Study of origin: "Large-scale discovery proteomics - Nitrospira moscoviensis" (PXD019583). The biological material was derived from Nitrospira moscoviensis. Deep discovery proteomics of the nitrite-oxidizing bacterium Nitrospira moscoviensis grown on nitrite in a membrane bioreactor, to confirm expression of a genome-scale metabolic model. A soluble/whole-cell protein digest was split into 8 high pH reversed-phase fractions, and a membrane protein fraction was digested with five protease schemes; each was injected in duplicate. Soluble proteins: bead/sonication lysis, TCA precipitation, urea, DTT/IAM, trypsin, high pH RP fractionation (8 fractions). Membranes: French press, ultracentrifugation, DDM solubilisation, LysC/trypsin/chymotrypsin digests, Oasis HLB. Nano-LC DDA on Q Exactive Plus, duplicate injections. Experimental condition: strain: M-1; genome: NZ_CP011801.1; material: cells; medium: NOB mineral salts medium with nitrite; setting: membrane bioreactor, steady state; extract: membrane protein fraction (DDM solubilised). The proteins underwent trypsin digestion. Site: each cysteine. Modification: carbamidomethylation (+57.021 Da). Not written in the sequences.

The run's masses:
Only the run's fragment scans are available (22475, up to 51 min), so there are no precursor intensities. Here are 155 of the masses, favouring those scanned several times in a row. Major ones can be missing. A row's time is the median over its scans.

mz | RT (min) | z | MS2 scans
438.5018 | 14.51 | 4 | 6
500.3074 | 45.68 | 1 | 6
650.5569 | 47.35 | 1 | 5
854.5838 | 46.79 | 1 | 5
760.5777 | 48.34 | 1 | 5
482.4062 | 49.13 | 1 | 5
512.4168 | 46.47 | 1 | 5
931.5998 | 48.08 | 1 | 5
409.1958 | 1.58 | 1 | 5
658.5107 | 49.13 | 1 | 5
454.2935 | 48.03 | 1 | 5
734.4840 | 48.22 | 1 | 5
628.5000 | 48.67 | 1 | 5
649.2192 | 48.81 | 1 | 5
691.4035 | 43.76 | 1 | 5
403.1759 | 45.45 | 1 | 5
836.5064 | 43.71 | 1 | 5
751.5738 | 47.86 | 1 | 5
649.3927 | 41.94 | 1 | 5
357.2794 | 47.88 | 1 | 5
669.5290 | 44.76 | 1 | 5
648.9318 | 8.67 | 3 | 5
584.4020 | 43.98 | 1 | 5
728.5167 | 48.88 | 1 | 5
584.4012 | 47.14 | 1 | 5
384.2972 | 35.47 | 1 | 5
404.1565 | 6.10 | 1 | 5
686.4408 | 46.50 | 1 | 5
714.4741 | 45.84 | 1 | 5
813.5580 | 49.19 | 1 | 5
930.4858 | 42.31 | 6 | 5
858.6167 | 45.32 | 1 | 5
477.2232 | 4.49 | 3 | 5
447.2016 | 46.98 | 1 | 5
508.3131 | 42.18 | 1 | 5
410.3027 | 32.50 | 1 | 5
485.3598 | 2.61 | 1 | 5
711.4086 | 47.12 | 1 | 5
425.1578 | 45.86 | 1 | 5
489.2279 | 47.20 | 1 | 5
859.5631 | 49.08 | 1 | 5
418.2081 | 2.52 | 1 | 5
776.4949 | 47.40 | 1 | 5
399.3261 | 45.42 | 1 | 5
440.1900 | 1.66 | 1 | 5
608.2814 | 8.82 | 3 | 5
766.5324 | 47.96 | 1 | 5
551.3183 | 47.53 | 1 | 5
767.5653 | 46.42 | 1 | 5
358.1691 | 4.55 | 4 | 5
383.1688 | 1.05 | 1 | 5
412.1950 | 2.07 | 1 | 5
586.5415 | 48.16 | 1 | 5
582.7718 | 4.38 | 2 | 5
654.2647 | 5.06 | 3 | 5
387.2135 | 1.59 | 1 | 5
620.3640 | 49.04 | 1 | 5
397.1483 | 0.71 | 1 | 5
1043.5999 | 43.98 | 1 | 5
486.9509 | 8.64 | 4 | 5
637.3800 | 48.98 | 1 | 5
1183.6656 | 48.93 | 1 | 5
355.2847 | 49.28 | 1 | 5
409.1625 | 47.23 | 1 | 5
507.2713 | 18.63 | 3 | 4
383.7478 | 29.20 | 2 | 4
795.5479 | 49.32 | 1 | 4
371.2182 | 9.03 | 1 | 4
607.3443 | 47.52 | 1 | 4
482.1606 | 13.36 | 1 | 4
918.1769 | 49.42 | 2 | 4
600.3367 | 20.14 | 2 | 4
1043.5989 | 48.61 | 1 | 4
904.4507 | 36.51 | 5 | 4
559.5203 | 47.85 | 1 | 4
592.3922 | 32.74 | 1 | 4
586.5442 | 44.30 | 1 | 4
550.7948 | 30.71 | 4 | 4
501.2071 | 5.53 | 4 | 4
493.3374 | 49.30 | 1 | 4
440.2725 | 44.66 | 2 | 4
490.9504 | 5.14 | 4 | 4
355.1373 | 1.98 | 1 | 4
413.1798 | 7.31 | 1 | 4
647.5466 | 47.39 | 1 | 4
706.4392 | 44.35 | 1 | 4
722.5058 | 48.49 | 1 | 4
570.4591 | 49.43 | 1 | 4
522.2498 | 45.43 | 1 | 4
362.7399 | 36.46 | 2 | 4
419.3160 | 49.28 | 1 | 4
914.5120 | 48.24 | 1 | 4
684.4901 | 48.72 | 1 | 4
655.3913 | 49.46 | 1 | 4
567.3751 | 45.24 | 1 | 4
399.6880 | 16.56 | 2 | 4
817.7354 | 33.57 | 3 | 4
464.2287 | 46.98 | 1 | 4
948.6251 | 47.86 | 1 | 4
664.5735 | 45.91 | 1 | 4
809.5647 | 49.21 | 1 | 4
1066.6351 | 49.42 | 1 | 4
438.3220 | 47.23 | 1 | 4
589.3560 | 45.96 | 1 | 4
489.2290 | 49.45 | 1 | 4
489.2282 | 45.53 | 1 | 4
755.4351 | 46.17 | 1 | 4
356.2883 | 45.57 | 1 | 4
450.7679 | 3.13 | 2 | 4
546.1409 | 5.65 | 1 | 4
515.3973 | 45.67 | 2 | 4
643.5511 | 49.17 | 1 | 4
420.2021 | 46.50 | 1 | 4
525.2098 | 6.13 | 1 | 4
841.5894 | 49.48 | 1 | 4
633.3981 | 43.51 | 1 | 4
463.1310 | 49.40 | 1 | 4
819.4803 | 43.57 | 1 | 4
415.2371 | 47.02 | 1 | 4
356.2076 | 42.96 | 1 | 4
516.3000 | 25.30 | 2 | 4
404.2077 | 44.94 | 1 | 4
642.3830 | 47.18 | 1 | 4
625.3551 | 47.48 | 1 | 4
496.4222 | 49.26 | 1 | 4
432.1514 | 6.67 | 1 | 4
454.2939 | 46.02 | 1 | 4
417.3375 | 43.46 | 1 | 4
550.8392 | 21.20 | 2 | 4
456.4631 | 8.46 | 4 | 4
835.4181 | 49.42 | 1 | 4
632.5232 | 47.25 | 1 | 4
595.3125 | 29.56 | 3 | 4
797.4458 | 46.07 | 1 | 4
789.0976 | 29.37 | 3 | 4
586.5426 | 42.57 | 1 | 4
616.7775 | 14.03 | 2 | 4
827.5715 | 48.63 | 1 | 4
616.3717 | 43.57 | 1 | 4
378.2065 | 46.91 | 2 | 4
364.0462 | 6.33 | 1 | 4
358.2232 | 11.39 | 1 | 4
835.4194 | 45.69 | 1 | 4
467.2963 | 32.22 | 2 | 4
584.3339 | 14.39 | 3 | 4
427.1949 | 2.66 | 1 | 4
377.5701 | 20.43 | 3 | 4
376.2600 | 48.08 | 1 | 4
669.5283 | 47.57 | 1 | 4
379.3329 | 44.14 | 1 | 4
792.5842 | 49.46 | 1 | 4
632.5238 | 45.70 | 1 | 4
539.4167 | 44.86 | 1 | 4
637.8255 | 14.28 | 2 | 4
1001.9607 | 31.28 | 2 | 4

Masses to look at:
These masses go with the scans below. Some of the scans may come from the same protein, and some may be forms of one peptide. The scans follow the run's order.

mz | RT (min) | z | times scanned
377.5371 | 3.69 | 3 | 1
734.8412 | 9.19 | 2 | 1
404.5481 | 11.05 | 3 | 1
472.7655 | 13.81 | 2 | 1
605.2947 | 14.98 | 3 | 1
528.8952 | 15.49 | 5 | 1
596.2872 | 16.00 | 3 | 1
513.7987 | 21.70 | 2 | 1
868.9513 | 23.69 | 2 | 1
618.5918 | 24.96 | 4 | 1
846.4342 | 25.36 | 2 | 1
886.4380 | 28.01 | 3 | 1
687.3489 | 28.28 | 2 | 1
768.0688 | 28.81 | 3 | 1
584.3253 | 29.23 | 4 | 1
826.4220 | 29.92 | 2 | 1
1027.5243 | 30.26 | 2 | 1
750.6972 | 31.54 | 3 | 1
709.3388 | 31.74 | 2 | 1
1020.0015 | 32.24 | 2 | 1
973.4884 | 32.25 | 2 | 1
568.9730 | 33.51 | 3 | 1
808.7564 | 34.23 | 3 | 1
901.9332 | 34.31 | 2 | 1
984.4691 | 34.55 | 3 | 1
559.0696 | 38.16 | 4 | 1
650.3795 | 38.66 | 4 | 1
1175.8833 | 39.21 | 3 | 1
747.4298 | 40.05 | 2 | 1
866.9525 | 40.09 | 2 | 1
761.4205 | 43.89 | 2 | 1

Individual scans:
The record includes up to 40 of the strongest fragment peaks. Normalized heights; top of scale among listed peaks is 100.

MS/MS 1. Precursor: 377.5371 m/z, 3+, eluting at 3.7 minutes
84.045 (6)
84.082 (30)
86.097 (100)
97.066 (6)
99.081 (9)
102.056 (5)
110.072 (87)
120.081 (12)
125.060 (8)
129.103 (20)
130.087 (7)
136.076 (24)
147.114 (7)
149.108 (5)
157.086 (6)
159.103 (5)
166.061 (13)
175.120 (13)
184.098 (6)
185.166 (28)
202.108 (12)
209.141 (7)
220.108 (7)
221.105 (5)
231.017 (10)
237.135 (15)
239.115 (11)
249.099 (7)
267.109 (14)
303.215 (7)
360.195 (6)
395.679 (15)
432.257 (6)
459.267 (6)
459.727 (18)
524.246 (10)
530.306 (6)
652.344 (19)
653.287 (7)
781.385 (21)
Interpreted peaks: 84.045 = immonium E-H2O | 84.082 = immonium K-NH3 | 86.097 = immonium L/I | 102.056 = immonium E | 110.072 = immonium H | 129.103 = y1-H2O | 130.087 = y1-NH3 | 136.076 = immonium Y | 147.114 = y1 | 185.166 = a2 | 209.141 = int(VH-CO) | 237.135 = int(VH) | 239.115 = int(HE-CO) | 249.099 = int(HE-H2O) | 267.109 = int(HE) | 303.215 = y2 | 432.257 = y3 | 459.727 = y7 2+ | 652.344 = y5 | 781.385 = y6
First choice: LVHEGYERK
Probability correct: 0.99
Lower-ranked matches: none found

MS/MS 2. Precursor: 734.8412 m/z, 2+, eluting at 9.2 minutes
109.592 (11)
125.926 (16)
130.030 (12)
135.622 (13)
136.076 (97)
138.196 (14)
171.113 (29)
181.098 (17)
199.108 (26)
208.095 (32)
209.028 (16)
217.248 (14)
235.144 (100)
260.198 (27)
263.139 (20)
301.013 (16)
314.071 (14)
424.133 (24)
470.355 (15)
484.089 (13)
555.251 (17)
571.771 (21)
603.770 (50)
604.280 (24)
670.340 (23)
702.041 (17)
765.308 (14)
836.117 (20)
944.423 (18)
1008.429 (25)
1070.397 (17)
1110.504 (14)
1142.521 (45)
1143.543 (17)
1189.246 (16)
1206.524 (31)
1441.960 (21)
Interpreted peaks: 136.076 = immonium Y | 235.144 = a2 | 263.139 = b2 | 555.251 = y9 2+ | 571.771 = y10-CH4SO 2+ | 603.770 = y10 2+ | 604.280 = y5-NH3 | 1008.429 = y8 | 1206.524 = y10
First choice: YVPTEEEM(+15.99)NRGK
Probability correct: 0.90
Lower-ranked matches: none found

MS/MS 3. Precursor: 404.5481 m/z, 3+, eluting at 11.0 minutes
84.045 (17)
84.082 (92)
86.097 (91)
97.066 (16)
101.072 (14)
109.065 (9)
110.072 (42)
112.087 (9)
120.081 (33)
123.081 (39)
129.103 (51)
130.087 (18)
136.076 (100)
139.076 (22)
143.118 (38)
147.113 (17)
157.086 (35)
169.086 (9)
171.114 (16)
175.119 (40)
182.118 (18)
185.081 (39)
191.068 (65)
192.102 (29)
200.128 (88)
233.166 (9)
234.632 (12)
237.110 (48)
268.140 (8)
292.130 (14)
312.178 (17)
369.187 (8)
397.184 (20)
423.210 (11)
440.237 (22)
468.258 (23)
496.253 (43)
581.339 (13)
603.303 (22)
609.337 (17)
Interpreted peaks: 84.045 = a1 | 86.097 = immonium L/I | 101.072 = immonium Q | 110.072 = immonium H | 112.087 = immonium R-NH3 | 136.076 = immonium Y | 175.119 = y1 | 268.140 = b2 | 312.178 = y2 | 369.187 = a3 | 397.184 = b3 | 423.210 = y3-NH3 | 440.237 = y3 | 468.258 = a4 | 496.253 = b4 | 581.339 = a5 | 603.303 = y4 | 609.337 = b5
First choice: (-17.03)-QREVIYQHR
Probability correct: 0.99
Lower-ranked matches: none found

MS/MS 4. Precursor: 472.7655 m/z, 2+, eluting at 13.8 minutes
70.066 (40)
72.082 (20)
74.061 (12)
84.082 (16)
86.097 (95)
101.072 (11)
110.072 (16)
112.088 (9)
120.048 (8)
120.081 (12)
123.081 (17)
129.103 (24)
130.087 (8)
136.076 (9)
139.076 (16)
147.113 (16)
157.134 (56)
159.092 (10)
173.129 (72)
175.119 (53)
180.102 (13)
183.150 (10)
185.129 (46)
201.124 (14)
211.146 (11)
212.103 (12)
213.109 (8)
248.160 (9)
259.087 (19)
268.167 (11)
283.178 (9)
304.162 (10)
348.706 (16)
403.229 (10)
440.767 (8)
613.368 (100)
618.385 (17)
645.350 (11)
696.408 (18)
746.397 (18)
Interpreted peaks: 70.066 = immonium P | 72.082 = immonium V | 86.097 = immonium L/I | 112.088 = immonium R-NH3 | 157.134 = a2 | 175.119 = y1 | 183.150 = int(PI-CO) | 185.129 = b2 | 211.146 = int(PI) | 268.167 = b3-CH4SO | 304.162 = y2 | 403.229 = y3 | 440.767 = parent-CH4SO 2+ | 613.368 = y5 | 696.408 = y6-CH4SO
First choice: ALM(+15.99)PIVER
Probability correct: 0.99
Lower-ranked matches: none found

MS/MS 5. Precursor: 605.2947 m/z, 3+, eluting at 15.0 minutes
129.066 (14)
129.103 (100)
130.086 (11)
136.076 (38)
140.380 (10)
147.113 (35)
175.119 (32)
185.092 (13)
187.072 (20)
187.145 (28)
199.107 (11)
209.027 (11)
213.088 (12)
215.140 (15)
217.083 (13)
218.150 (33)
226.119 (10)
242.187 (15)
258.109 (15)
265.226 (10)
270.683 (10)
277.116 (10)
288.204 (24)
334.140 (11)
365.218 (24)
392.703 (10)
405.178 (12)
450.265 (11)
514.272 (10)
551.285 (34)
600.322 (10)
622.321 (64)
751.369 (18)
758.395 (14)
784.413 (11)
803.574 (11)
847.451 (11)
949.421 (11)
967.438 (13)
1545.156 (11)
Interpreted peaks: 129.103 = y1-H2O | 130.086 = y1-NH3 | 147.113 = y1 | 218.150 = y2 | 242.187 = b2 | 258.109 = int(EAG) | 334.140 = int(GEF) | 365.218 = y3 | 405.178 = int(AGEF) | 551.285 = y5 | 600.322 = b6-H2O | 622.321 = y6 | 751.369 = y7 | 758.395 = b8-H2O | 949.421 = y9-H2O | 967.438 = y9
First choice: KLAGM(+15.99)TGTADTEAGEFAK
Probability correct: 0.90
Lower-ranked matches: none found

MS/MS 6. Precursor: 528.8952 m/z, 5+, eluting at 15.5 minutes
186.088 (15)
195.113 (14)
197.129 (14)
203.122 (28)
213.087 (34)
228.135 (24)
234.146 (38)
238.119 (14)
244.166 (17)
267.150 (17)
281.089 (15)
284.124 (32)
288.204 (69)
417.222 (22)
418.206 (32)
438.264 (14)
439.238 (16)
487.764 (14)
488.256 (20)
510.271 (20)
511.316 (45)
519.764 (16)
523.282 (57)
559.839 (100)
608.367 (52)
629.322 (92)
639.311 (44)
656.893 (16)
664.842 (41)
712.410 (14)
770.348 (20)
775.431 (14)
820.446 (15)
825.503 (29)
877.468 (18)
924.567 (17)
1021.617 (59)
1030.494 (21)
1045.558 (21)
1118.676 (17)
Interpreted peaks: 195.113 = int(PP) | 197.129 = int(PV) | 213.087 = int(PD) | 228.135 = b2 | 244.166 = y2 | 284.124 = int(EGP) | 438.264 = y12 3+ | 439.238 = b8 2+ | 487.764 = b9 2+ | 511.316 = y9 2+ | 523.282 = b10 2+ | 559.839 = y10 2+ | 608.367 = y11 2+ | 629.322 = b12 2+ | 656.893 = y12 2+ | 664.842 = b13 2+ | 712.410 = y6 | 820.446 = b7 | 825.503 = y7 | 877.468 = b8 | 924.567 = y8 | 1021.617 = y9 | 1045.558 = b10 | 1118.676 = y10
First choice: VQAVRHEGPAPDAPPPPVISRPQPK
Probability correct: 0.99
Lower-ranked matches: none found

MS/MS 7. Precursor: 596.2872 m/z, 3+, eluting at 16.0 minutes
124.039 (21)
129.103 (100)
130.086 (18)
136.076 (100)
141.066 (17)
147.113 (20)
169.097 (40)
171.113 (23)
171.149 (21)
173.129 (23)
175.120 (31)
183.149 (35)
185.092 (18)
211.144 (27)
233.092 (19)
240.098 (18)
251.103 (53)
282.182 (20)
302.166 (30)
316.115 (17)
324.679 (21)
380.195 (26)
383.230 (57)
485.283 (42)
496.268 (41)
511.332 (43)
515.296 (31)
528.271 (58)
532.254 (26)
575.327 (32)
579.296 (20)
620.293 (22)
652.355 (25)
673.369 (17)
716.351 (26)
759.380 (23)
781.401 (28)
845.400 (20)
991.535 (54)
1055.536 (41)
Interpreted peaks: 171.113 = b2 | 175.120 = y1 | 515.296 = y5-CH4SO | 528.271 = y9 2+ | 579.296 = y5 | 652.355 = y6-CH4SO | 716.351 = y6 | 781.401 = y7-CH4SO | 845.400 = y7 | 991.535 = y9-CH4SO | 1055.536 = y9
First choice: LGM(+15.99)EEGVPIEHGM(+15.99)VTR
Probability correct: 0.90
Lower-ranked matches: none found

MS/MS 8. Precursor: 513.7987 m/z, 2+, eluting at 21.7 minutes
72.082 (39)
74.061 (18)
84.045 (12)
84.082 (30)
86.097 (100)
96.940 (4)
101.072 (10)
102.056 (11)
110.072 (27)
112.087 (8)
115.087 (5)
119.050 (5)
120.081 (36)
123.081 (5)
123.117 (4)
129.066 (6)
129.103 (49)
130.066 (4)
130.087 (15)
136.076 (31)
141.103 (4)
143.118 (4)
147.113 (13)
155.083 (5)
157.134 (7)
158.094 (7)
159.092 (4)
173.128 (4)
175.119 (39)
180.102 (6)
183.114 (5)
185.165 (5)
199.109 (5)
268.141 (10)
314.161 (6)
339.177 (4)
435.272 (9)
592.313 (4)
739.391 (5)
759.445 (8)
Interpreted peaks: 84.045 = a1 | 86.097 = immonium L/I | 101.072 = immonium Q | 112.087 = immonium R-NH3 | 120.081 = immonium F | 155.083 = int(GP) | 158.094 = y1-NH3 | 175.119 = y1 | 268.141 = b2 | 435.272 = y3 | 739.391 = b7
First choice: (-17.03)-QRGPGIFLR
Probability correct: 0.99
Lower-ranked matches: none found

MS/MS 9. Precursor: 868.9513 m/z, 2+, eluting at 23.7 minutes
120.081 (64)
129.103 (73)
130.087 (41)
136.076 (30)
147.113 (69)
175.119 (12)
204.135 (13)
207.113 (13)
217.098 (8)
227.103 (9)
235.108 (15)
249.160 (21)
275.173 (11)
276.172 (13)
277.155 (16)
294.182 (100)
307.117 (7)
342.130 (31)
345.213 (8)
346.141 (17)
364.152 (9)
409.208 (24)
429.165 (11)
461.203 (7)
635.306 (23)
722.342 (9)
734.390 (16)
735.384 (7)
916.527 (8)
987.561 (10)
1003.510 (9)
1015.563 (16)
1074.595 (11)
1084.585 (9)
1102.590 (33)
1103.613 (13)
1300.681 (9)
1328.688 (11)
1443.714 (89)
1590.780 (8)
Interpreted peaks: 120.081 = immonium F | 129.103 = y1-H2O | 130.087 = y1-NH3 | 147.113 = y1 | 207.113 = a2 | 217.098 = b2-H2O | 227.103 = int(PE) | 235.108 = b2 | 276.172 = y2-H2O | 277.155 = y2-NH3 | 294.182 = y2 | 342.130 = int(PED) | 346.141 = b3-H2O | 364.152 = b3 | 409.208 = y3 | 429.165 = int(SPED) | 635.306 = y5 | 722.342 = y6 | 734.390 = b6 | 987.561 = a9 | 1003.510 = y9 | 1015.563 = b9 | 1074.595 = a10 | 1084.585 = b10-H2O | 1102.590 = b10 | 1328.688 = b12 | 1443.714 = b13 | 1590.780 = b14
First choice: FSELTRPIASPEDFK
Probability correct: 0.99
Lower-ranked matches: none found

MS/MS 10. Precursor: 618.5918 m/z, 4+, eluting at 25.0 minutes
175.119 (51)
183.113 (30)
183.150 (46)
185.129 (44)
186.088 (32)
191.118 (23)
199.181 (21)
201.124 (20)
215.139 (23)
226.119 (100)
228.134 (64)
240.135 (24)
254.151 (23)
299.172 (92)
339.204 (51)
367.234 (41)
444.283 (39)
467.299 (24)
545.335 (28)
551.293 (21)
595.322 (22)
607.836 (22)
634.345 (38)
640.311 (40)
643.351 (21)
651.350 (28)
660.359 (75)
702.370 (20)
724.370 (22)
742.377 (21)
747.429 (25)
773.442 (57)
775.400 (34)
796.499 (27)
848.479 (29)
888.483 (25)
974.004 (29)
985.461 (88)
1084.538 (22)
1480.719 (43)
Interpreted peaks: 228.134 = b2 | 299.172 = b3 | 339.204 = int(IPQ) | 467.299 = int(PQLK) | 634.345 = y5 | 747.429 = y6 | 848.479 = y7 | 974.004 = y16 2+ | 1480.719 = y12
First choice: INAIIPQLKPEQDYTIEEKTK
Probability correct: 0.90
Lower-ranked matches: none found

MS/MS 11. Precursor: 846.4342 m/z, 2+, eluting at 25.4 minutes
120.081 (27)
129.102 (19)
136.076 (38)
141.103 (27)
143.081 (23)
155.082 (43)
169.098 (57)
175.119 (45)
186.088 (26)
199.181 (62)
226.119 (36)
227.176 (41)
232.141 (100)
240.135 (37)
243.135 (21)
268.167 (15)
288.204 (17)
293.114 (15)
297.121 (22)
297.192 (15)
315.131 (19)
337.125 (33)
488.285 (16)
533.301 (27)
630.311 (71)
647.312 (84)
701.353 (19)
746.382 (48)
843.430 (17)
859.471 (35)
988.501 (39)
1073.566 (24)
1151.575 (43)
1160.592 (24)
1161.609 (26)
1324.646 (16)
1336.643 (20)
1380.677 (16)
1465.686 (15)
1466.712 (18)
Interpreted peaks: 136.076 = immonium Y | 143.081 = int(AA) | 175.119 = y1 | 186.088 = int(GQ) | 199.181 = a2 | 227.176 = b2 | 232.141 = y2 | 243.135 = int(LE) | 293.114 = int(YE) | 297.121 = int(EGQ-H2O) | 315.131 = int(EGQ) | 647.312 = y7 | 746.382 = y8 | 859.471 = y9 | 988.501 = y10 | 1151.575 = y11 | 1336.643 = y13 | 1465.686 = y14
First choice: ILEGQYELVGTAADGR
Probability correct: 0.99
Lower-ranked matches: none found

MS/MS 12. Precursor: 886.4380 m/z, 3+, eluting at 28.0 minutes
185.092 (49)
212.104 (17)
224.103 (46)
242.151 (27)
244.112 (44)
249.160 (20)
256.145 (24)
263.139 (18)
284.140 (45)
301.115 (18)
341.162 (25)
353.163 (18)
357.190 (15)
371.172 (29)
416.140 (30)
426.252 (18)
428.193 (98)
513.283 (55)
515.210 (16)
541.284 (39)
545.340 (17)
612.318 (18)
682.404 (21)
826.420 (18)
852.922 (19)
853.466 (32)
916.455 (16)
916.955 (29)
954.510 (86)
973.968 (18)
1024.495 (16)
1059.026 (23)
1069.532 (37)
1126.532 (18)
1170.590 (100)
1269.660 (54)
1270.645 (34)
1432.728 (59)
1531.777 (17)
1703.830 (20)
Interpreted peaks: 185.092 = b2 | 242.151 = int(GIA) | 256.145 = int(PW-CO) | 263.139 = int(VY) | 284.140 = int(PW) | 301.115 = int(DGAG) | 341.162 = int(PWG) | 353.163 = b3-H2O | 357.190 = int(WGI) | 371.172 = b3 | 428.193 = b4 | 513.283 = a5 | 541.284 = b5 | 545.340 = y4 | 612.318 = b6 | 682.404 = y5 | 826.420 = b8 | 853.466 = y7 | 916.455 = y17 2+ | 916.955 = y17 2+ 13C | 954.510 = y8 | 973.968 = y18 2+ | 1059.026 = y20 2+ | 1069.532 = y9 | 1126.532 = b12 | 1170.590 = y10 | 1269.660 = y11 | 1432.728 = y12 | 1531.777 = y13 | 1703.830 = y15
First choice: SPWGIAVDGAGDVYVTDTGNHRIEK
Probability correct: 0.99
Lower-ranked matches: none found

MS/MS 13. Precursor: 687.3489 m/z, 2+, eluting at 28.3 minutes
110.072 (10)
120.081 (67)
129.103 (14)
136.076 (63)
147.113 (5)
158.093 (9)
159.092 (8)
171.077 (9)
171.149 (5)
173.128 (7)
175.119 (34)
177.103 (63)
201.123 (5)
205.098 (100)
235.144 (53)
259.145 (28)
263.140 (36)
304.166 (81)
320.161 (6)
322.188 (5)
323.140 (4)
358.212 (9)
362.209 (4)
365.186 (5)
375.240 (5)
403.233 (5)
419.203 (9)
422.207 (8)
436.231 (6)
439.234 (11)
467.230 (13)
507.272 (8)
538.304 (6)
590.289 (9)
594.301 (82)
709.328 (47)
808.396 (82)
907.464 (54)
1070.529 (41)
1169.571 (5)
Interpreted peaks: 120.081 = immonium F | 136.076 = immonium Y | 158.093 = y1-NH3 | 175.119 = y1 | 177.103 = a2 | 205.098 = b2 | 235.144 = int(VY-CO) | 263.140 = int(VY) | 304.166 = b3 | 322.188 = y2 | 362.209 = int(VYV) | 419.203 = y3-NH3 | 436.231 = y3 | 439.234 = a4 | 467.230 = b4 | 507.272 = y4 | 594.301 = y5 | 709.328 = y6 | 808.396 = y7 | 907.464 = y8 | 1070.529 = y9
First choice: GFVYVVDSANFR
Probability correct: 0.99
Lower-ranked matches: none found

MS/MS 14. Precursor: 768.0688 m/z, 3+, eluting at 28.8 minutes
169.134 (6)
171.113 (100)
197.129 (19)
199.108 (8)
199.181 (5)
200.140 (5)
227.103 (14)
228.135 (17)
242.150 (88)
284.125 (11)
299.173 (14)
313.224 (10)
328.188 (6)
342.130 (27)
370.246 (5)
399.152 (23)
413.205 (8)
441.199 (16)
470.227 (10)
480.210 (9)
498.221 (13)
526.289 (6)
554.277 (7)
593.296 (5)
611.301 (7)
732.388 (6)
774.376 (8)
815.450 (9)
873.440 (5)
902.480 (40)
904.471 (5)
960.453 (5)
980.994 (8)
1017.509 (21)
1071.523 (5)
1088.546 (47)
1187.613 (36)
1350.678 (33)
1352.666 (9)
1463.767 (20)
Interpreted peaks: 171.113 = b2 | 199.108 = int(PE-CO) | 200.140 = int(VQ-CO) | 227.103 = int(PE) | 228.135 = int(VQ) | 242.150 = b3 | 284.125 = int(GPE) | 328.188 = int(DVL) | 342.130 = int(PED) | 399.152 = int(GPED) | 441.199 = int(PEDV) | 732.388 = y13 2+ | 815.450 = y7 | 902.480 = y8 | 980.994 = y18 2+ | 1017.509 = y9 | 1071.523 = y10-NH3 | 1088.546 = y10 | 1187.613 = y11 | 1350.678 = y12 | 1463.767 = y13
First choice: GLAVGPEDVLYVADSGNNRVQK selected as M+1
Probability correct: 0.90
Lower-ranked matches: none found

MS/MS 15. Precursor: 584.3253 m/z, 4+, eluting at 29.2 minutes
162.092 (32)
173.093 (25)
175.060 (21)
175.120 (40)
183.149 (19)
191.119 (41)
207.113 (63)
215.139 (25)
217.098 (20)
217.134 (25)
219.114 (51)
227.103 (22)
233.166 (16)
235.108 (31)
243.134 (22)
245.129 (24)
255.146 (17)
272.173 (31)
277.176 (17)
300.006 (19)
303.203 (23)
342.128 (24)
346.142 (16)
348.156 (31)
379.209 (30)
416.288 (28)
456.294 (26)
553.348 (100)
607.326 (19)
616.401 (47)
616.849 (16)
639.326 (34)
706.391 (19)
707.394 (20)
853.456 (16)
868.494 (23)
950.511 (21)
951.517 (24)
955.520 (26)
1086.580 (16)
Interpreted peaks: 207.113 = a2 | 217.098 = b2-H2O | 235.108 = b2 | 303.203 = y3 | 342.128 = int(PED) | 346.142 = b3-H2O | 416.288 = y4 | 616.401 = y6 | 616.849 = y11 2+
First choice: FSELTRPIASPEDFKTVIGVK
Probability correct: 0.90
Lower-ranked matches: none found
Probable co-eluting peptide: NTPFVLDGFR (2+), giving 175.120 = y1 | 379.209 = y3 | 706.391 = y6 | 853.456 = y7 | 950.511 = y8

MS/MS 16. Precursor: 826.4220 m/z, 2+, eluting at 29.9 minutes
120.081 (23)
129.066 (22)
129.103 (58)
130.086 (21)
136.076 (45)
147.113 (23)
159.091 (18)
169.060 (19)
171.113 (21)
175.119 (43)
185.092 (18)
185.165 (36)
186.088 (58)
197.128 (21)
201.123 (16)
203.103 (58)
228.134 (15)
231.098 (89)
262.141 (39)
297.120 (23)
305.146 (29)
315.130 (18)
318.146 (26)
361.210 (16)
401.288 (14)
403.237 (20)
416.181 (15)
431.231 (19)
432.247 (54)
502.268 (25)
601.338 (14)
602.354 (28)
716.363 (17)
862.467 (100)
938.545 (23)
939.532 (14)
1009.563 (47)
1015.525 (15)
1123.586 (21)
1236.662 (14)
Interpreted peaks: 120.081 = immonium F | 129.103 = y1-H2O | 130.086 = y1-NH3 | 136.076 = immonium Y | 147.113 = y1 | 171.113 = int(GI) | 186.088 = int(GQ) | 203.103 = a2 | 228.134 = int(LN) | 231.098 = b2 | 262.141 = y2 | 297.120 = int(EGQ-H2O) | 315.130 = int(EGQ) | 318.146 = int(PYG) | 361.210 = y3 | 416.181 = b4 | 431.231 = int(PYGI) | 432.247 = y4 | 502.268 = int(PYGIA) | 601.338 = int(PYGIAV) | 602.354 = y6 | 862.467 = y8 | 1123.586 = y10 | 1236.662 = y11
First choice: TEGQLNFPYGIAVDK
Probability correct: 0.99
Lower-ranked matches: none found

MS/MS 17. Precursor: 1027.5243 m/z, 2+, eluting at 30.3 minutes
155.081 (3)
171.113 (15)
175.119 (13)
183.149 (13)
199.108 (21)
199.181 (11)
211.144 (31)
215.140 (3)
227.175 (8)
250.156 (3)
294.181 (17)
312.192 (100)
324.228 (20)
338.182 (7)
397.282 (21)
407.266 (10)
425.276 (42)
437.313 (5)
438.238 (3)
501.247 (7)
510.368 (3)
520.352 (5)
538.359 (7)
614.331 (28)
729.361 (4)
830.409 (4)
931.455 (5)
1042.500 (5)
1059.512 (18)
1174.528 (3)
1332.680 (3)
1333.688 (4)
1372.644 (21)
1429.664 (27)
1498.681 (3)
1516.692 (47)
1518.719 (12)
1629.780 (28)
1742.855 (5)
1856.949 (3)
Interpreted peaks: 155.081 = int(GP) | 171.113 = a2 | 175.119 = y1 | 183.149 = int(PL-CO) | 199.108 = b2 | 199.181 = int(LI-CO) | 211.144 = int(PL) | 227.175 = int(LI) | 294.181 = b3-H2O | 312.192 = b3 | 324.228 = int(PLI) | 338.182 = y2 | 397.282 = a4 | 407.266 = b4-H2O | 425.276 = b4 | 437.313 = int(PLII) | 501.247 = y3 | 510.368 = a5 | 520.352 = b5-H2O | 538.359 = b5 | 614.331 = y4 | 729.361 = y5 | 830.409 = y6 | 931.455 = y7 | 1059.512 = y8 | 1174.528 = y9 | 1372.644 = y11 | 1429.664 = y12 | 1498.681 = y13-H2O | 1516.692 = y13 | 1629.780 = y14 | 1742.855 = y15
First choice: TPLIISGPTDQTTDLYYR
Probability correct: 0.99
Lower-ranked matches: none found

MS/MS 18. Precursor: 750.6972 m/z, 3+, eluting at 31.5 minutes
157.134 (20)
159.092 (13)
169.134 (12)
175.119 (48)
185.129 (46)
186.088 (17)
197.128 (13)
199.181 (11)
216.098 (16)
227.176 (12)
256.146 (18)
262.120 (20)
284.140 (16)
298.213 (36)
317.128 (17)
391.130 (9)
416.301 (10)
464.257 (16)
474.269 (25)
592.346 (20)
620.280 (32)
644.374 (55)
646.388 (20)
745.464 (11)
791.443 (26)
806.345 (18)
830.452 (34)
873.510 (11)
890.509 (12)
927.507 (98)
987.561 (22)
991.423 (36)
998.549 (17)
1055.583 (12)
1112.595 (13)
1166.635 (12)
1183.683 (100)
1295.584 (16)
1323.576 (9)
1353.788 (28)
Interpreted peaks: 157.134 = int(IA-CO) | 159.092 = immonium W | 175.119 = y1 | 185.129 = int(IA) | 186.088 = int(GQ) | 256.146 = int(PW-CO) | 262.120 = int(FN) | 284.140 = int(PW) | 298.213 = int(IAI) | 464.257 = y8 2+ | 474.269 = y4 | 620.280 = b6 | 644.374 = y6 | 806.345 = b8 | 830.452 = y7 | 927.507 = y8 | 991.423 = b10 | 998.549 = y9 | 1112.595 = y10 | 1295.584 = a13 | 1323.576 = b13
First choice: FGSRGN(+0.98)GEGQFNAPWGIAIDR
Probability correct: 0.95
Lower-ranked matches: none found

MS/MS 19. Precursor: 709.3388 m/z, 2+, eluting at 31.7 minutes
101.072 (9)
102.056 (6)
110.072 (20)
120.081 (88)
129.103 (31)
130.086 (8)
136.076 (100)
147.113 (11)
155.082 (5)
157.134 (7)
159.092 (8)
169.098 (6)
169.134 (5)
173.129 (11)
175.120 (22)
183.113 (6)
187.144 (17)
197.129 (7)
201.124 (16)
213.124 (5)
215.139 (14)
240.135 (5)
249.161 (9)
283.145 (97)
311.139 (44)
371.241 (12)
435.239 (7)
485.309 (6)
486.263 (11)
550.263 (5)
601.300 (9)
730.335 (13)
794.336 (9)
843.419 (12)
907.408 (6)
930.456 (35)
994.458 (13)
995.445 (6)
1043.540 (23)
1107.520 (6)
Interpreted peaks: 102.056 = immonium E | 120.081 = immonium F | 136.076 = immonium Y | 173.129 = int(LS-CO) | 175.120 = y1 | 183.113 = int(LS-H2O) | 201.124 = int(LS) | 283.145 = a2 | 311.139 = b2 | 371.241 = y3-CH4SO | 435.239 = y3 | 550.263 = y4 | 730.335 = y6-CH4SO | 794.336 = y6 | 843.419 = y7-CH4SO | 907.408 = y7 | 930.456 = y8-CH4SO | 994.458 = y8 | 1043.540 = y9-CH4SO | 1107.520 = y9
First choice: FYLSLEDDLM(+15.99)R
Probability correct: 0.99
Lower-ranked matches: none found

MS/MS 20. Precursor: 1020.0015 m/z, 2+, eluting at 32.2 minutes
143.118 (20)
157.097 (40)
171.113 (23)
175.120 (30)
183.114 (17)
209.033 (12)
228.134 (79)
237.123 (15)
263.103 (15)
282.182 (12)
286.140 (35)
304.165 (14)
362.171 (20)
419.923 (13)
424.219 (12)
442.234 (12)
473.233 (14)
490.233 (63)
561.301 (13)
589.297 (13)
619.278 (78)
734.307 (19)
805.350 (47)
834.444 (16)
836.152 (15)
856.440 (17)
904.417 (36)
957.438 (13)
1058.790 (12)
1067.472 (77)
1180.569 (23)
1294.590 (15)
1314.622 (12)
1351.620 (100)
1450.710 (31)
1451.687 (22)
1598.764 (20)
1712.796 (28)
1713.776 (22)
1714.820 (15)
Interpreted peaks: 143.118 = int(VA-CO) | 157.097 = b2 | 171.113 = int(VA) | 175.120 = y1 | 228.134 = b3 | 263.103 = int(DF) | 286.140 = int(AVD) | 304.165 = int(FVG) | 362.171 = int(VDF) | 424.219 = b5-H2O | 442.234 = b5 | 490.233 = y4 | 561.301 = a6 | 589.297 = b6 | 619.278 = y5 | 734.307 = y6 | 805.350 = y7 | 904.417 = y8 | 1067.472 = y9 | 1180.569 = y10 | 1294.590 = y11 | 1351.620 = y12 | 1450.710 = y13 | 1712.796 = y15
First choice: GVAVDFVGNIYVADESNNR
Probability correct: 0.99
Lower-ranked matches: none found

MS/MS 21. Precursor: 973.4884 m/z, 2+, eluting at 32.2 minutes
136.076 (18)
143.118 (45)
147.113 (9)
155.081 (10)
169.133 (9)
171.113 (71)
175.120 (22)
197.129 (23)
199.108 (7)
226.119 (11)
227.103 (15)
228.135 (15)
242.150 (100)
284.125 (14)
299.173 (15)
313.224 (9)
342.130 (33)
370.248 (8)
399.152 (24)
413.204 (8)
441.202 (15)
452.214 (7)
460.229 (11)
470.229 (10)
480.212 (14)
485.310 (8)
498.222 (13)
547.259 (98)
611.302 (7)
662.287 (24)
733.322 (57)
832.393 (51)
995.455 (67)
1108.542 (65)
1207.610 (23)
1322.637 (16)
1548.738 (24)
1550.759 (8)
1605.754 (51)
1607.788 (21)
Interpreted peaks: 136.076 = immonium Y | 143.118 = a2 | 155.081 = int(GP) | 171.113 = b2 | 175.120 = y1 | 199.108 = int(PE-CO) | 227.103 = int(PE) | 228.135 = int(AVG) | 242.150 = b3 | 284.125 = int(GPE) | 342.130 = int(PED) | 399.152 = int(GPED) | 441.202 = int(PEDV) | 460.229 = y4 | 547.259 = y5 | 662.287 = y6 | 733.322 = y7 | 832.393 = y8 | 995.455 = y9 | 1108.542 = y10 | 1207.610 = y11 | 1322.637 = y12 | 1548.738 = y14 | 1605.754 = y15
First choice: GLAVGPEDVLYVADSGNNR
Probability correct: 0.99
Lower-ranked matches: none found

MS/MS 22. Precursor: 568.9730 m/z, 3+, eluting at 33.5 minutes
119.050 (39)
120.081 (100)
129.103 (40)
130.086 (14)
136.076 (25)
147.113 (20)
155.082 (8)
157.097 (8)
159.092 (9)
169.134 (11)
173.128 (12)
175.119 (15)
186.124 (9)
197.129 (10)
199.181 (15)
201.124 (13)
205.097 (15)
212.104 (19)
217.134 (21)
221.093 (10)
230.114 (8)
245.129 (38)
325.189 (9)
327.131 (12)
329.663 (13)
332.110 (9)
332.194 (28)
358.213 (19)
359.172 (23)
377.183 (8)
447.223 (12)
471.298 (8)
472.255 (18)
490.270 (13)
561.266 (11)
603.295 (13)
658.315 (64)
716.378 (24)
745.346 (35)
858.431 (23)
Interpreted peaks: 120.081 = immonium F | 129.103 = y1-H2O | 130.086 = y1-NH3 | 147.113 = y1 | 173.128 = int(LS-CO) | 201.124 = int(LS) | 205.097 = b2 | 212.104 = int(PN) | 217.134 = int(PF-CO) | 230.114 = int(GAT) | 245.129 = int(PF) | 327.131 = int(PND) | 329.663 = y6 2+ | 332.194 = y3 | 358.213 = int(IPF) | 359.172 = b4-H2O | 377.183 = b4 | 447.223 = y4 | 471.298 = int(IPFI) | 472.255 = b5-H2O | 490.270 = b5 | 561.266 = y5 | 658.315 = y6 | 716.378 = b7-H2O | 745.346 = y7 | 858.431 = y8
First choice: FGATIPFILSPNDGQK
Probability correct: 0.99
Lower-ranked matches: none found

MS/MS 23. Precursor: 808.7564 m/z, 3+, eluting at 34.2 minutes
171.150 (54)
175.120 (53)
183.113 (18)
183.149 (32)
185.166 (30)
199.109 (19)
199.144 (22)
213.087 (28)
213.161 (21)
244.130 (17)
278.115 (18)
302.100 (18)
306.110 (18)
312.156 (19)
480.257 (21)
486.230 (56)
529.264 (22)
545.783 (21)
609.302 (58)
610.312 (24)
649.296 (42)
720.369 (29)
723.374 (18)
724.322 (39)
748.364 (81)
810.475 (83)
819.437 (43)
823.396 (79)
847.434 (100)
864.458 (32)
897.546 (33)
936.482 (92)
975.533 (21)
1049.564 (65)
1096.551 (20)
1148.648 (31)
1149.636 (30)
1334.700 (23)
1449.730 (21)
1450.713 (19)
Interpreted peaks: 171.150 = int(VV-CO) | 175.120 = y1 | 185.166 = int(VI-CO) | 199.144 = int(VV) | 213.161 = int(VI) | 244.130 = int(KD) | 302.100 = int(DGE) | 480.257 = y4 | 486.230 = b4 | 545.783 = b9 2+ | 609.302 = y5 | 649.296 = b5 | 720.369 = a6 | 724.322 = y6 | 748.364 = b6 | 819.437 = a7 | 823.396 = y7 | 847.434 = b7 | 936.482 = y8 | 975.533 = b8 | 1049.564 = y9 | 1148.648 = y10 | 1334.700 = y12 | 1449.730 = y13
First choice: RDVDYVVKDGEVIIVDEFTGR
Probability correct: 0.99
Lower-ranked matches: none found

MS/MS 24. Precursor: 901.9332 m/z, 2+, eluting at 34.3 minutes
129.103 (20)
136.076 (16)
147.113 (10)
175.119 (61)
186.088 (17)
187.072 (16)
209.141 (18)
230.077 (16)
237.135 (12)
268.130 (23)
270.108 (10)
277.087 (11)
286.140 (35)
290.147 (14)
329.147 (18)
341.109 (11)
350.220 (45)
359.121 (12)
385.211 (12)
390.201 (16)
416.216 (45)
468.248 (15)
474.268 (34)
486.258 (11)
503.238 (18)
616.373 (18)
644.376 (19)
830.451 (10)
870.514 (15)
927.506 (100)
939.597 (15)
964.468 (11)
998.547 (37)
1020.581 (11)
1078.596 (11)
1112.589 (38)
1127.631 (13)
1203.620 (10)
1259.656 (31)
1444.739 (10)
Against scan 18, this peptide measures about 447.22 Da lighter. Shared peaks include that scan's y1, y4, y6, y7, y8, y9 and y10. Shifted by that mass: that scan's b8 to 359.121 (b4 here).
Interpreted peaks: 175.119 = y1 | 186.088 = int(GQ) | 187.072 = int(GE) | 230.077 = b3 | 290.147 = y2 | 341.109 = b4-H2O | 359.121 = b4 | 474.268 = y4 | 644.376 = y6 | 830.451 = y7 | 927.506 = y8 | 998.547 = y9 | 1112.589 = y10 | 1259.656 = y11 | 1444.739 = y13
First choice: GN(+0.98)GEGQFNAPWGIAIDR
Probability correct: 0.95
Lower-ranked matches: none found

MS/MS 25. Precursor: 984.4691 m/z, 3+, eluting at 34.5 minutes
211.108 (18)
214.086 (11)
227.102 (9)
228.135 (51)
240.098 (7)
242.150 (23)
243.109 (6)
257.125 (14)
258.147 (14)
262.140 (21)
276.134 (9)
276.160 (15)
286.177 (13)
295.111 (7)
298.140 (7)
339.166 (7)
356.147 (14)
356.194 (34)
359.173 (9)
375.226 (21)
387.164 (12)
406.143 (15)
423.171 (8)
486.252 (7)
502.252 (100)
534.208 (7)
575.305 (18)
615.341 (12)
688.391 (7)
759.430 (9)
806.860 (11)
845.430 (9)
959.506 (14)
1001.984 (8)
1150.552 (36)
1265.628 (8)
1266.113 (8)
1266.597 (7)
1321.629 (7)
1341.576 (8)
Interpreted peaks: 211.108 = b2-NH3 | 228.135 = b2 | 242.150 = int(LQ) | 257.125 = int(QQ) | 262.140 = y2 | 276.134 = int(QF) | 295.111 = int(FM(+15.99)) | 298.140 = int(PAE) | 339.166 = b3-NH3 | 356.194 = b3 | 375.226 = y3 | 423.171 = int(QFM(+15.99)) | 575.305 = y5 | 688.391 = y6 | 759.430 = y7 | 959.506 = y9 | 1001.984 = y18 2+ | 1150.552 = y21 2+
First choice: VQQFM(+15.99)PAEEGSERLQEDAEALAELDK selected as M+2
Probability correct: 0.90
Lower-ranked matches: none found

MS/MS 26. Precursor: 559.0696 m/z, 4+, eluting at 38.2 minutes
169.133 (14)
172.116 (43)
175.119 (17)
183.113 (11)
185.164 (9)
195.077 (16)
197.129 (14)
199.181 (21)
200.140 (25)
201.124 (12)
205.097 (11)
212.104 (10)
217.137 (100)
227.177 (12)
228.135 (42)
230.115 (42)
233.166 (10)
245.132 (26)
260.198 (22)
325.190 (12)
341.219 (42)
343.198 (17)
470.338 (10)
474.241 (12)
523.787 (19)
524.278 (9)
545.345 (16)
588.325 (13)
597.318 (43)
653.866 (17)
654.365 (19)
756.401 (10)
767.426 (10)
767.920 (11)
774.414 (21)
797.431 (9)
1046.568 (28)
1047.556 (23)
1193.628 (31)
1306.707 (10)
Interpreted peaks: 199.181 = int(LL-CO) | 200.140 = int(LN-CO) | 205.097 = int(FG) | 212.104 = int(TQ-H2O) | 217.137 = a2 | 227.177 = int(LL) | 228.135 = int(LN) | 230.115 = int(TQ) | 245.132 = b2 | 260.198 = y2 | 325.190 = int(LTQ-H2O) | 341.219 = int(LLN) | 343.198 = int(LTQ) | 474.241 = b4 | 523.787 = y9 2+ | 545.345 = y4 | 597.318 = y10 2+ | 653.866 = y11 2+ | 654.365 = y11 2+ 13C | 756.401 = y6-H2O | 767.426 = y13 2+ | 774.414 = y6 | 797.431 = b7-NH3 | 1046.568 = y9 | 1193.628 = y10 | 1306.707 = y11
First choice: MLTQLLNLIFGSKNDREIK
Probability correct: 0.90
Lower-ranked matches: none found

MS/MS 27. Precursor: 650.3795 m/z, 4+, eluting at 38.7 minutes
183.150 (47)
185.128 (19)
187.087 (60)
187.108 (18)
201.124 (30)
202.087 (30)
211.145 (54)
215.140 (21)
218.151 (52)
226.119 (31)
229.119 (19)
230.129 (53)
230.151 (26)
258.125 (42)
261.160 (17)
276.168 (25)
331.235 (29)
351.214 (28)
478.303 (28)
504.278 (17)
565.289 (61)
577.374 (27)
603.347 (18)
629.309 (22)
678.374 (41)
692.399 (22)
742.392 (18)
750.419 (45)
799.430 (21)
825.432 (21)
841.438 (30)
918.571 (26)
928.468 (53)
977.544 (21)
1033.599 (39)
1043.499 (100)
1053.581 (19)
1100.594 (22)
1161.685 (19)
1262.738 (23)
Interpreted peaks: 201.124 = y2-NH3 | 218.151 = y2 | 331.235 = y3 | 478.303 = y4 | 577.374 = y5 | 603.347 = b12-H2O 2+ | 692.399 = y6 | 918.571 = y8 | 1033.599 = y9 | 1161.685 = y10 | 1262.738 = y11
First choice: AVIAGHSYITPLITKDLLDVFLAK
Probability correct: 0.90
Lower-ranked matches: none found
Probable co-eluting peptide: AWDSYLGWFR (2+), giving 258.125 = b2 | 565.289 = y4 | 678.374 = y5 | 841.438 = y6 | 928.468 = y7 | 1043.499 = y8

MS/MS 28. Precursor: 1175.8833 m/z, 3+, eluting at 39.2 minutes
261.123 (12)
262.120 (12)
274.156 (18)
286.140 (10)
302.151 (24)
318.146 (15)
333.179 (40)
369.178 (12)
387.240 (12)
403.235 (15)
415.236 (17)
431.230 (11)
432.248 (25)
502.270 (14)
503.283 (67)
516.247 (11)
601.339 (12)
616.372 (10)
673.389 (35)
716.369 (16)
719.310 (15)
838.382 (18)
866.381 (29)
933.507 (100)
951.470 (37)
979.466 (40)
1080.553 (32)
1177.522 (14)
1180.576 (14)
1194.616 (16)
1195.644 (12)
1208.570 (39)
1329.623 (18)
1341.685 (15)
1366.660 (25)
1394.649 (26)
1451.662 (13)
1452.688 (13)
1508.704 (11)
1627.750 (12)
Interpreted peaks: 261.123 = int(PY) | 262.120 = int(NF) | 286.140 = int(AVD) | 318.146 = int(PYG) | 333.179 = y3 | 431.230 = int(PYGI) | 432.248 = y4 | 502.270 = int(PYGIA) | 503.283 = y5 | 601.339 = int(PYGIAV) | 616.372 = y6 | 673.389 = y7 | 719.310 = b6 | 838.382 = a7 | 866.381 = b7 | 933.507 = y9 | 951.470 = a8 | 979.466 = b8 | 1180.576 = a10 | 1194.616 = y11 | 1208.570 = b10 | 1341.685 = y12 | 1366.660 = a11 | 1394.649 = b11 | 1451.662 = b12 | 1508.704 = b13
First choice: FDREGNFITQWGGFGN(+0.98)GDGQFNFPYGIAVDAK
Probability correct: 0.50
Lower-ranked matches: FDREGNFITQWGGFGNGDGQFNFPYGIAVDAK selected as M+1 - 0.35

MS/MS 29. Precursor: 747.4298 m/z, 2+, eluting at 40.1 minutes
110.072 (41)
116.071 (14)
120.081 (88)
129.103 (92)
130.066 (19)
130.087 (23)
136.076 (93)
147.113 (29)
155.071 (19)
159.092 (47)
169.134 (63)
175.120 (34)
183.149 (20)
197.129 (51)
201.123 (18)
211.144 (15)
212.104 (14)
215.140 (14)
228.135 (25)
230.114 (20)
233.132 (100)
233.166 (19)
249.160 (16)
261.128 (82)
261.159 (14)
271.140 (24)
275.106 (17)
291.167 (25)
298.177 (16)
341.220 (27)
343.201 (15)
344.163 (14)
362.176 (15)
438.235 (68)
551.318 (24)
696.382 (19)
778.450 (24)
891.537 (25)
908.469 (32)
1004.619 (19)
Interpreted peaks: 120.081 = immonium F | 129.103 = y1-H2O | 130.087 = y1-NH3 | 147.113 = y1 | 197.129 = b2-CH4SO | 212.104 = int(TQ-H2O) | 215.140 = int(LT) | 228.135 = int(LN) | 230.114 = int(TQ) | 233.132 = a2 | 233.166 = int(IF-CO) | 261.128 = b2 | 261.159 = int(IF) | 291.167 = y3 | 298.177 = b3-CH4SO | 341.220 = int(LLN) | 343.201 = int(LTQ) | 344.163 = b3-H2O | 362.176 = b3 | 438.235 = y4 | 551.318 = y5 | 778.450 = y7 | 891.537 = y8 | 1004.619 = y9
First choice: M(+15.99)LTQLLNLIFGSK
Probability correct: 0.90
Lower-ranked matches: none found

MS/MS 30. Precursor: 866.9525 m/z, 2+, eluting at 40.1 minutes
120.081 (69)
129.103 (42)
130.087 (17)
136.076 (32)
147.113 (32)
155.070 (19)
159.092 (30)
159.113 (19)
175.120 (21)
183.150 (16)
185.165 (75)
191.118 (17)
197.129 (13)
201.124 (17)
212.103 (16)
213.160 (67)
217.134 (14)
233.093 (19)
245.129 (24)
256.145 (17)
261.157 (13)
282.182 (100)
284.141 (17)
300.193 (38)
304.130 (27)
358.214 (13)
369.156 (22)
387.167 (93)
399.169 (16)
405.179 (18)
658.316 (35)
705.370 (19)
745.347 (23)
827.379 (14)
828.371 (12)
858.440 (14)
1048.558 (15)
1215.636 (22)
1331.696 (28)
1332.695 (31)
Compared with scan 22, the neutral mass is about 27.99 Da heavier. Recurring here: scan 22's y1, y6, y7 and y8. Shifted by that mass: scan 22's b2 to 233.093, b4 to 405.179.
Interpreted peaks: 120.081 = immonium F | 129.103 = y1-H2O | 130.087 = y1-NH3 | 147.113 = y1 | 233.093 = b2 | 304.130 = b3 | 358.214 = int(IPF) | 387.167 = b4-H2O | 405.179 = b4 | 658.316 = y6 | 745.347 = y7 | 858.440 = y8 | 1215.636 = y11
First choice: (+27.99)-FGATIPFILSPNDGQK
Probability correct: 0.85
Lower-ranked matches: none found

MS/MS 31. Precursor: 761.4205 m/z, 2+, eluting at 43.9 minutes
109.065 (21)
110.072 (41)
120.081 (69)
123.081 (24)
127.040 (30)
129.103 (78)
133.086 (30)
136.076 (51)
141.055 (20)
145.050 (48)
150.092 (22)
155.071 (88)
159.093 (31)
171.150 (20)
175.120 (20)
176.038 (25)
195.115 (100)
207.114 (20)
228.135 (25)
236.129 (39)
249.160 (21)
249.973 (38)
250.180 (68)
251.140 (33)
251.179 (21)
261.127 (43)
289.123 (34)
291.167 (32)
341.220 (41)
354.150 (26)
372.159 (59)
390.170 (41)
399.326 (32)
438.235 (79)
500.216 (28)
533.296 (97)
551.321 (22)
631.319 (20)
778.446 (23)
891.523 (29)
Against scan 29, this peptide measures about 27.98 Da heavier. Recurring here: that scan's y3, y4, y5, y7 and y8.
Interpreted peaks: 120.081 = immonium F | 129.103 = y1-H2O | 176.038 = b1 | 261.127 = a2 | 289.123 = b2 | 291.167 = y3 | 341.220 = int(LLN) | 372.159 = b3-H2O | 390.170 = b3 | 438.235 = y4 | 500.216 = b4-H2O | 551.321 = y5 | 631.319 = b5 | 778.446 = y7 | 891.523 = y8
First choice: (+27.99)-M(+15.99)LTQLLNLIFGSK
Probability correct: 0.90
Lower-ranked matches: none found

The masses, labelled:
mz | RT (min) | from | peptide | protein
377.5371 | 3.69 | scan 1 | LVHEGYERK | secA
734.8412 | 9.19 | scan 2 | YVPTEEEM(+15.99)NRGK | Putative NHL repeat protein (A0A0K2G9Z7)
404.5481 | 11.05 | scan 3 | (-17.03)-QREVIYQHR | secA
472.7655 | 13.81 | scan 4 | ALM(+15.99)PIVER | secA
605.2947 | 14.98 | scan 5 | KLAGM(+15.99)TGTADTEAGEFAK | secA
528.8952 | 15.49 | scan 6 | VQAVRHEGPAPDAPPPPVISRPQPK | secA
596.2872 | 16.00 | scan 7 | LGM(+15.99)EEGVPIEHGM(+15.99)VTR | secA
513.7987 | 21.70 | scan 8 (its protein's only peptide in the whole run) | (-17.03)-QRGPGIFLR | rnpA (rests on one peptide)
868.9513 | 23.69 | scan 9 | FSELTRPIASPEDFK | Putative NHL repeat protein (A0A0K2G9Z7)
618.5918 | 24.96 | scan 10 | INAIIPQLKPEQDYTIEEKTK | secA
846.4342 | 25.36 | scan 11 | ILEGQYELVGTAADGR | Response regulator, LuxR family (A0A0K2GHK1)
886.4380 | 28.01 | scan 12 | SPWGIAVDGAGDVYVTDTGNHRIEK | Putative NHL repeat protein (A0A0K2G9Z7)
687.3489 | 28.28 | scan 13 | GFVYVVDSANFR | Putative NHL repeat protein (A0A0K2G9Z7)
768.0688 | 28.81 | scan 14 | GLAVGPEDVLYVADSGNNRVQK selected as M+1 | Putative NHL repeat protein (A0A0K2G9Z7)
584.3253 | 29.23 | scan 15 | FSELTRPIASPEDFKTVIGVK | Putative NHL repeat protein (A0A0K2G9Z7)
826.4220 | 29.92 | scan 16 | TEGQLNFPYGIAVDK | Putative NHL repeat protein (A0A0K2G9Z7)
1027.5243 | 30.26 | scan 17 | TPLIISGPTDQTTDLYYR | secA
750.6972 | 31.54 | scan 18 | FGSRGN(+0.98)GEGQFNAPWGIAIDR | Putative NHL repeat protein (A0A0K2G9Z7)
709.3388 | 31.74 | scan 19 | FYLSLEDDLM(+15.99)R | secA
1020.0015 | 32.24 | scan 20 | GVAVDFVGNIYVADESNNR | Putative NHL repeat protein (A0A0K2G9Z7)
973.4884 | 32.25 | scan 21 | GLAVGPEDVLYVADSGNNR | Putative NHL repeat protein (A0A0K2G9Z7)
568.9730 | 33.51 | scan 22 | FGATIPFILSPNDGQK | Putative NHL repeat protein (A0A0K2G9Z7)
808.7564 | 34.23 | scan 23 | RDVDYVVKDGEVIIVDEFTGR | secA
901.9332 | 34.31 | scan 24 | GN(+0.98)GEGQFNAPWGIAIDR | Putative NHL repeat protein (A0A0K2G9Z7)
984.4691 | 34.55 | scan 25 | VQQFM(+15.99)PAEEGSERLQEDAEALAELDK selected as M+2 | Putative NHL repeat protein (A0A0K2G9Z7)
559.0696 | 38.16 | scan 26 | MLTQLLNLIFGSKNDREIK | secA
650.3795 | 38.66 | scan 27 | AVIAGHSYITPLITKDLLDVFLAK | Response regulator, LuxR family (A0A0K2GHK1)
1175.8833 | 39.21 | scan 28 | FDREGNFITQWGGFGN(+0.98)GDGQFNFPYGIAVDAK (uncertain) | Putative NHL repeat protein (A0A0K2G9Z7)
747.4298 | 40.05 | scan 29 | M(+15.99)LTQLLNLIFGSK | secA
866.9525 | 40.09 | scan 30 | (+27.99)-FGATIPFILSPNDGQK | Putative NHL repeat protein (A0A0K2G9Z7)
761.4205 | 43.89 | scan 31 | (+27.99)-M(+15.99)LTQLLNLIFGSK | secA

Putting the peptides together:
- Scans 1, 3, 4, 5, 6, 7, 10, 17, 19, 23, 26, 29 and 31: 12 peptides of Protein translocase subunit SecA (secA, A0A0K2G7Q5). These scans cover residues 1-27, 240-278, 323-343, 387-404, 595-605, 619-634, 664-672, 753-761 and 840-864 of its 907 residues.
- Scans 2, 9, 12, 13, 14, 15, 16, 18, 20, 21, 22, 24, 25, 28 and 30: 14 peptides of Putative NHL repeat protein (NITMOv2_1342, A0A0K2G9Z7). These scans cover residues 82-102, 222-243, 321-339, 406-420, 437-448, 616-631, 766-786, 789-800, 888-944 and 957-982 of its 989 residues.
- Scans 11 and 27: 2 peptides of Response regulator, LuxR family (NITMOv2_4017, A0A0K2GHK1). These scans cover residues 22-37 and 117-140 of its 214 residues.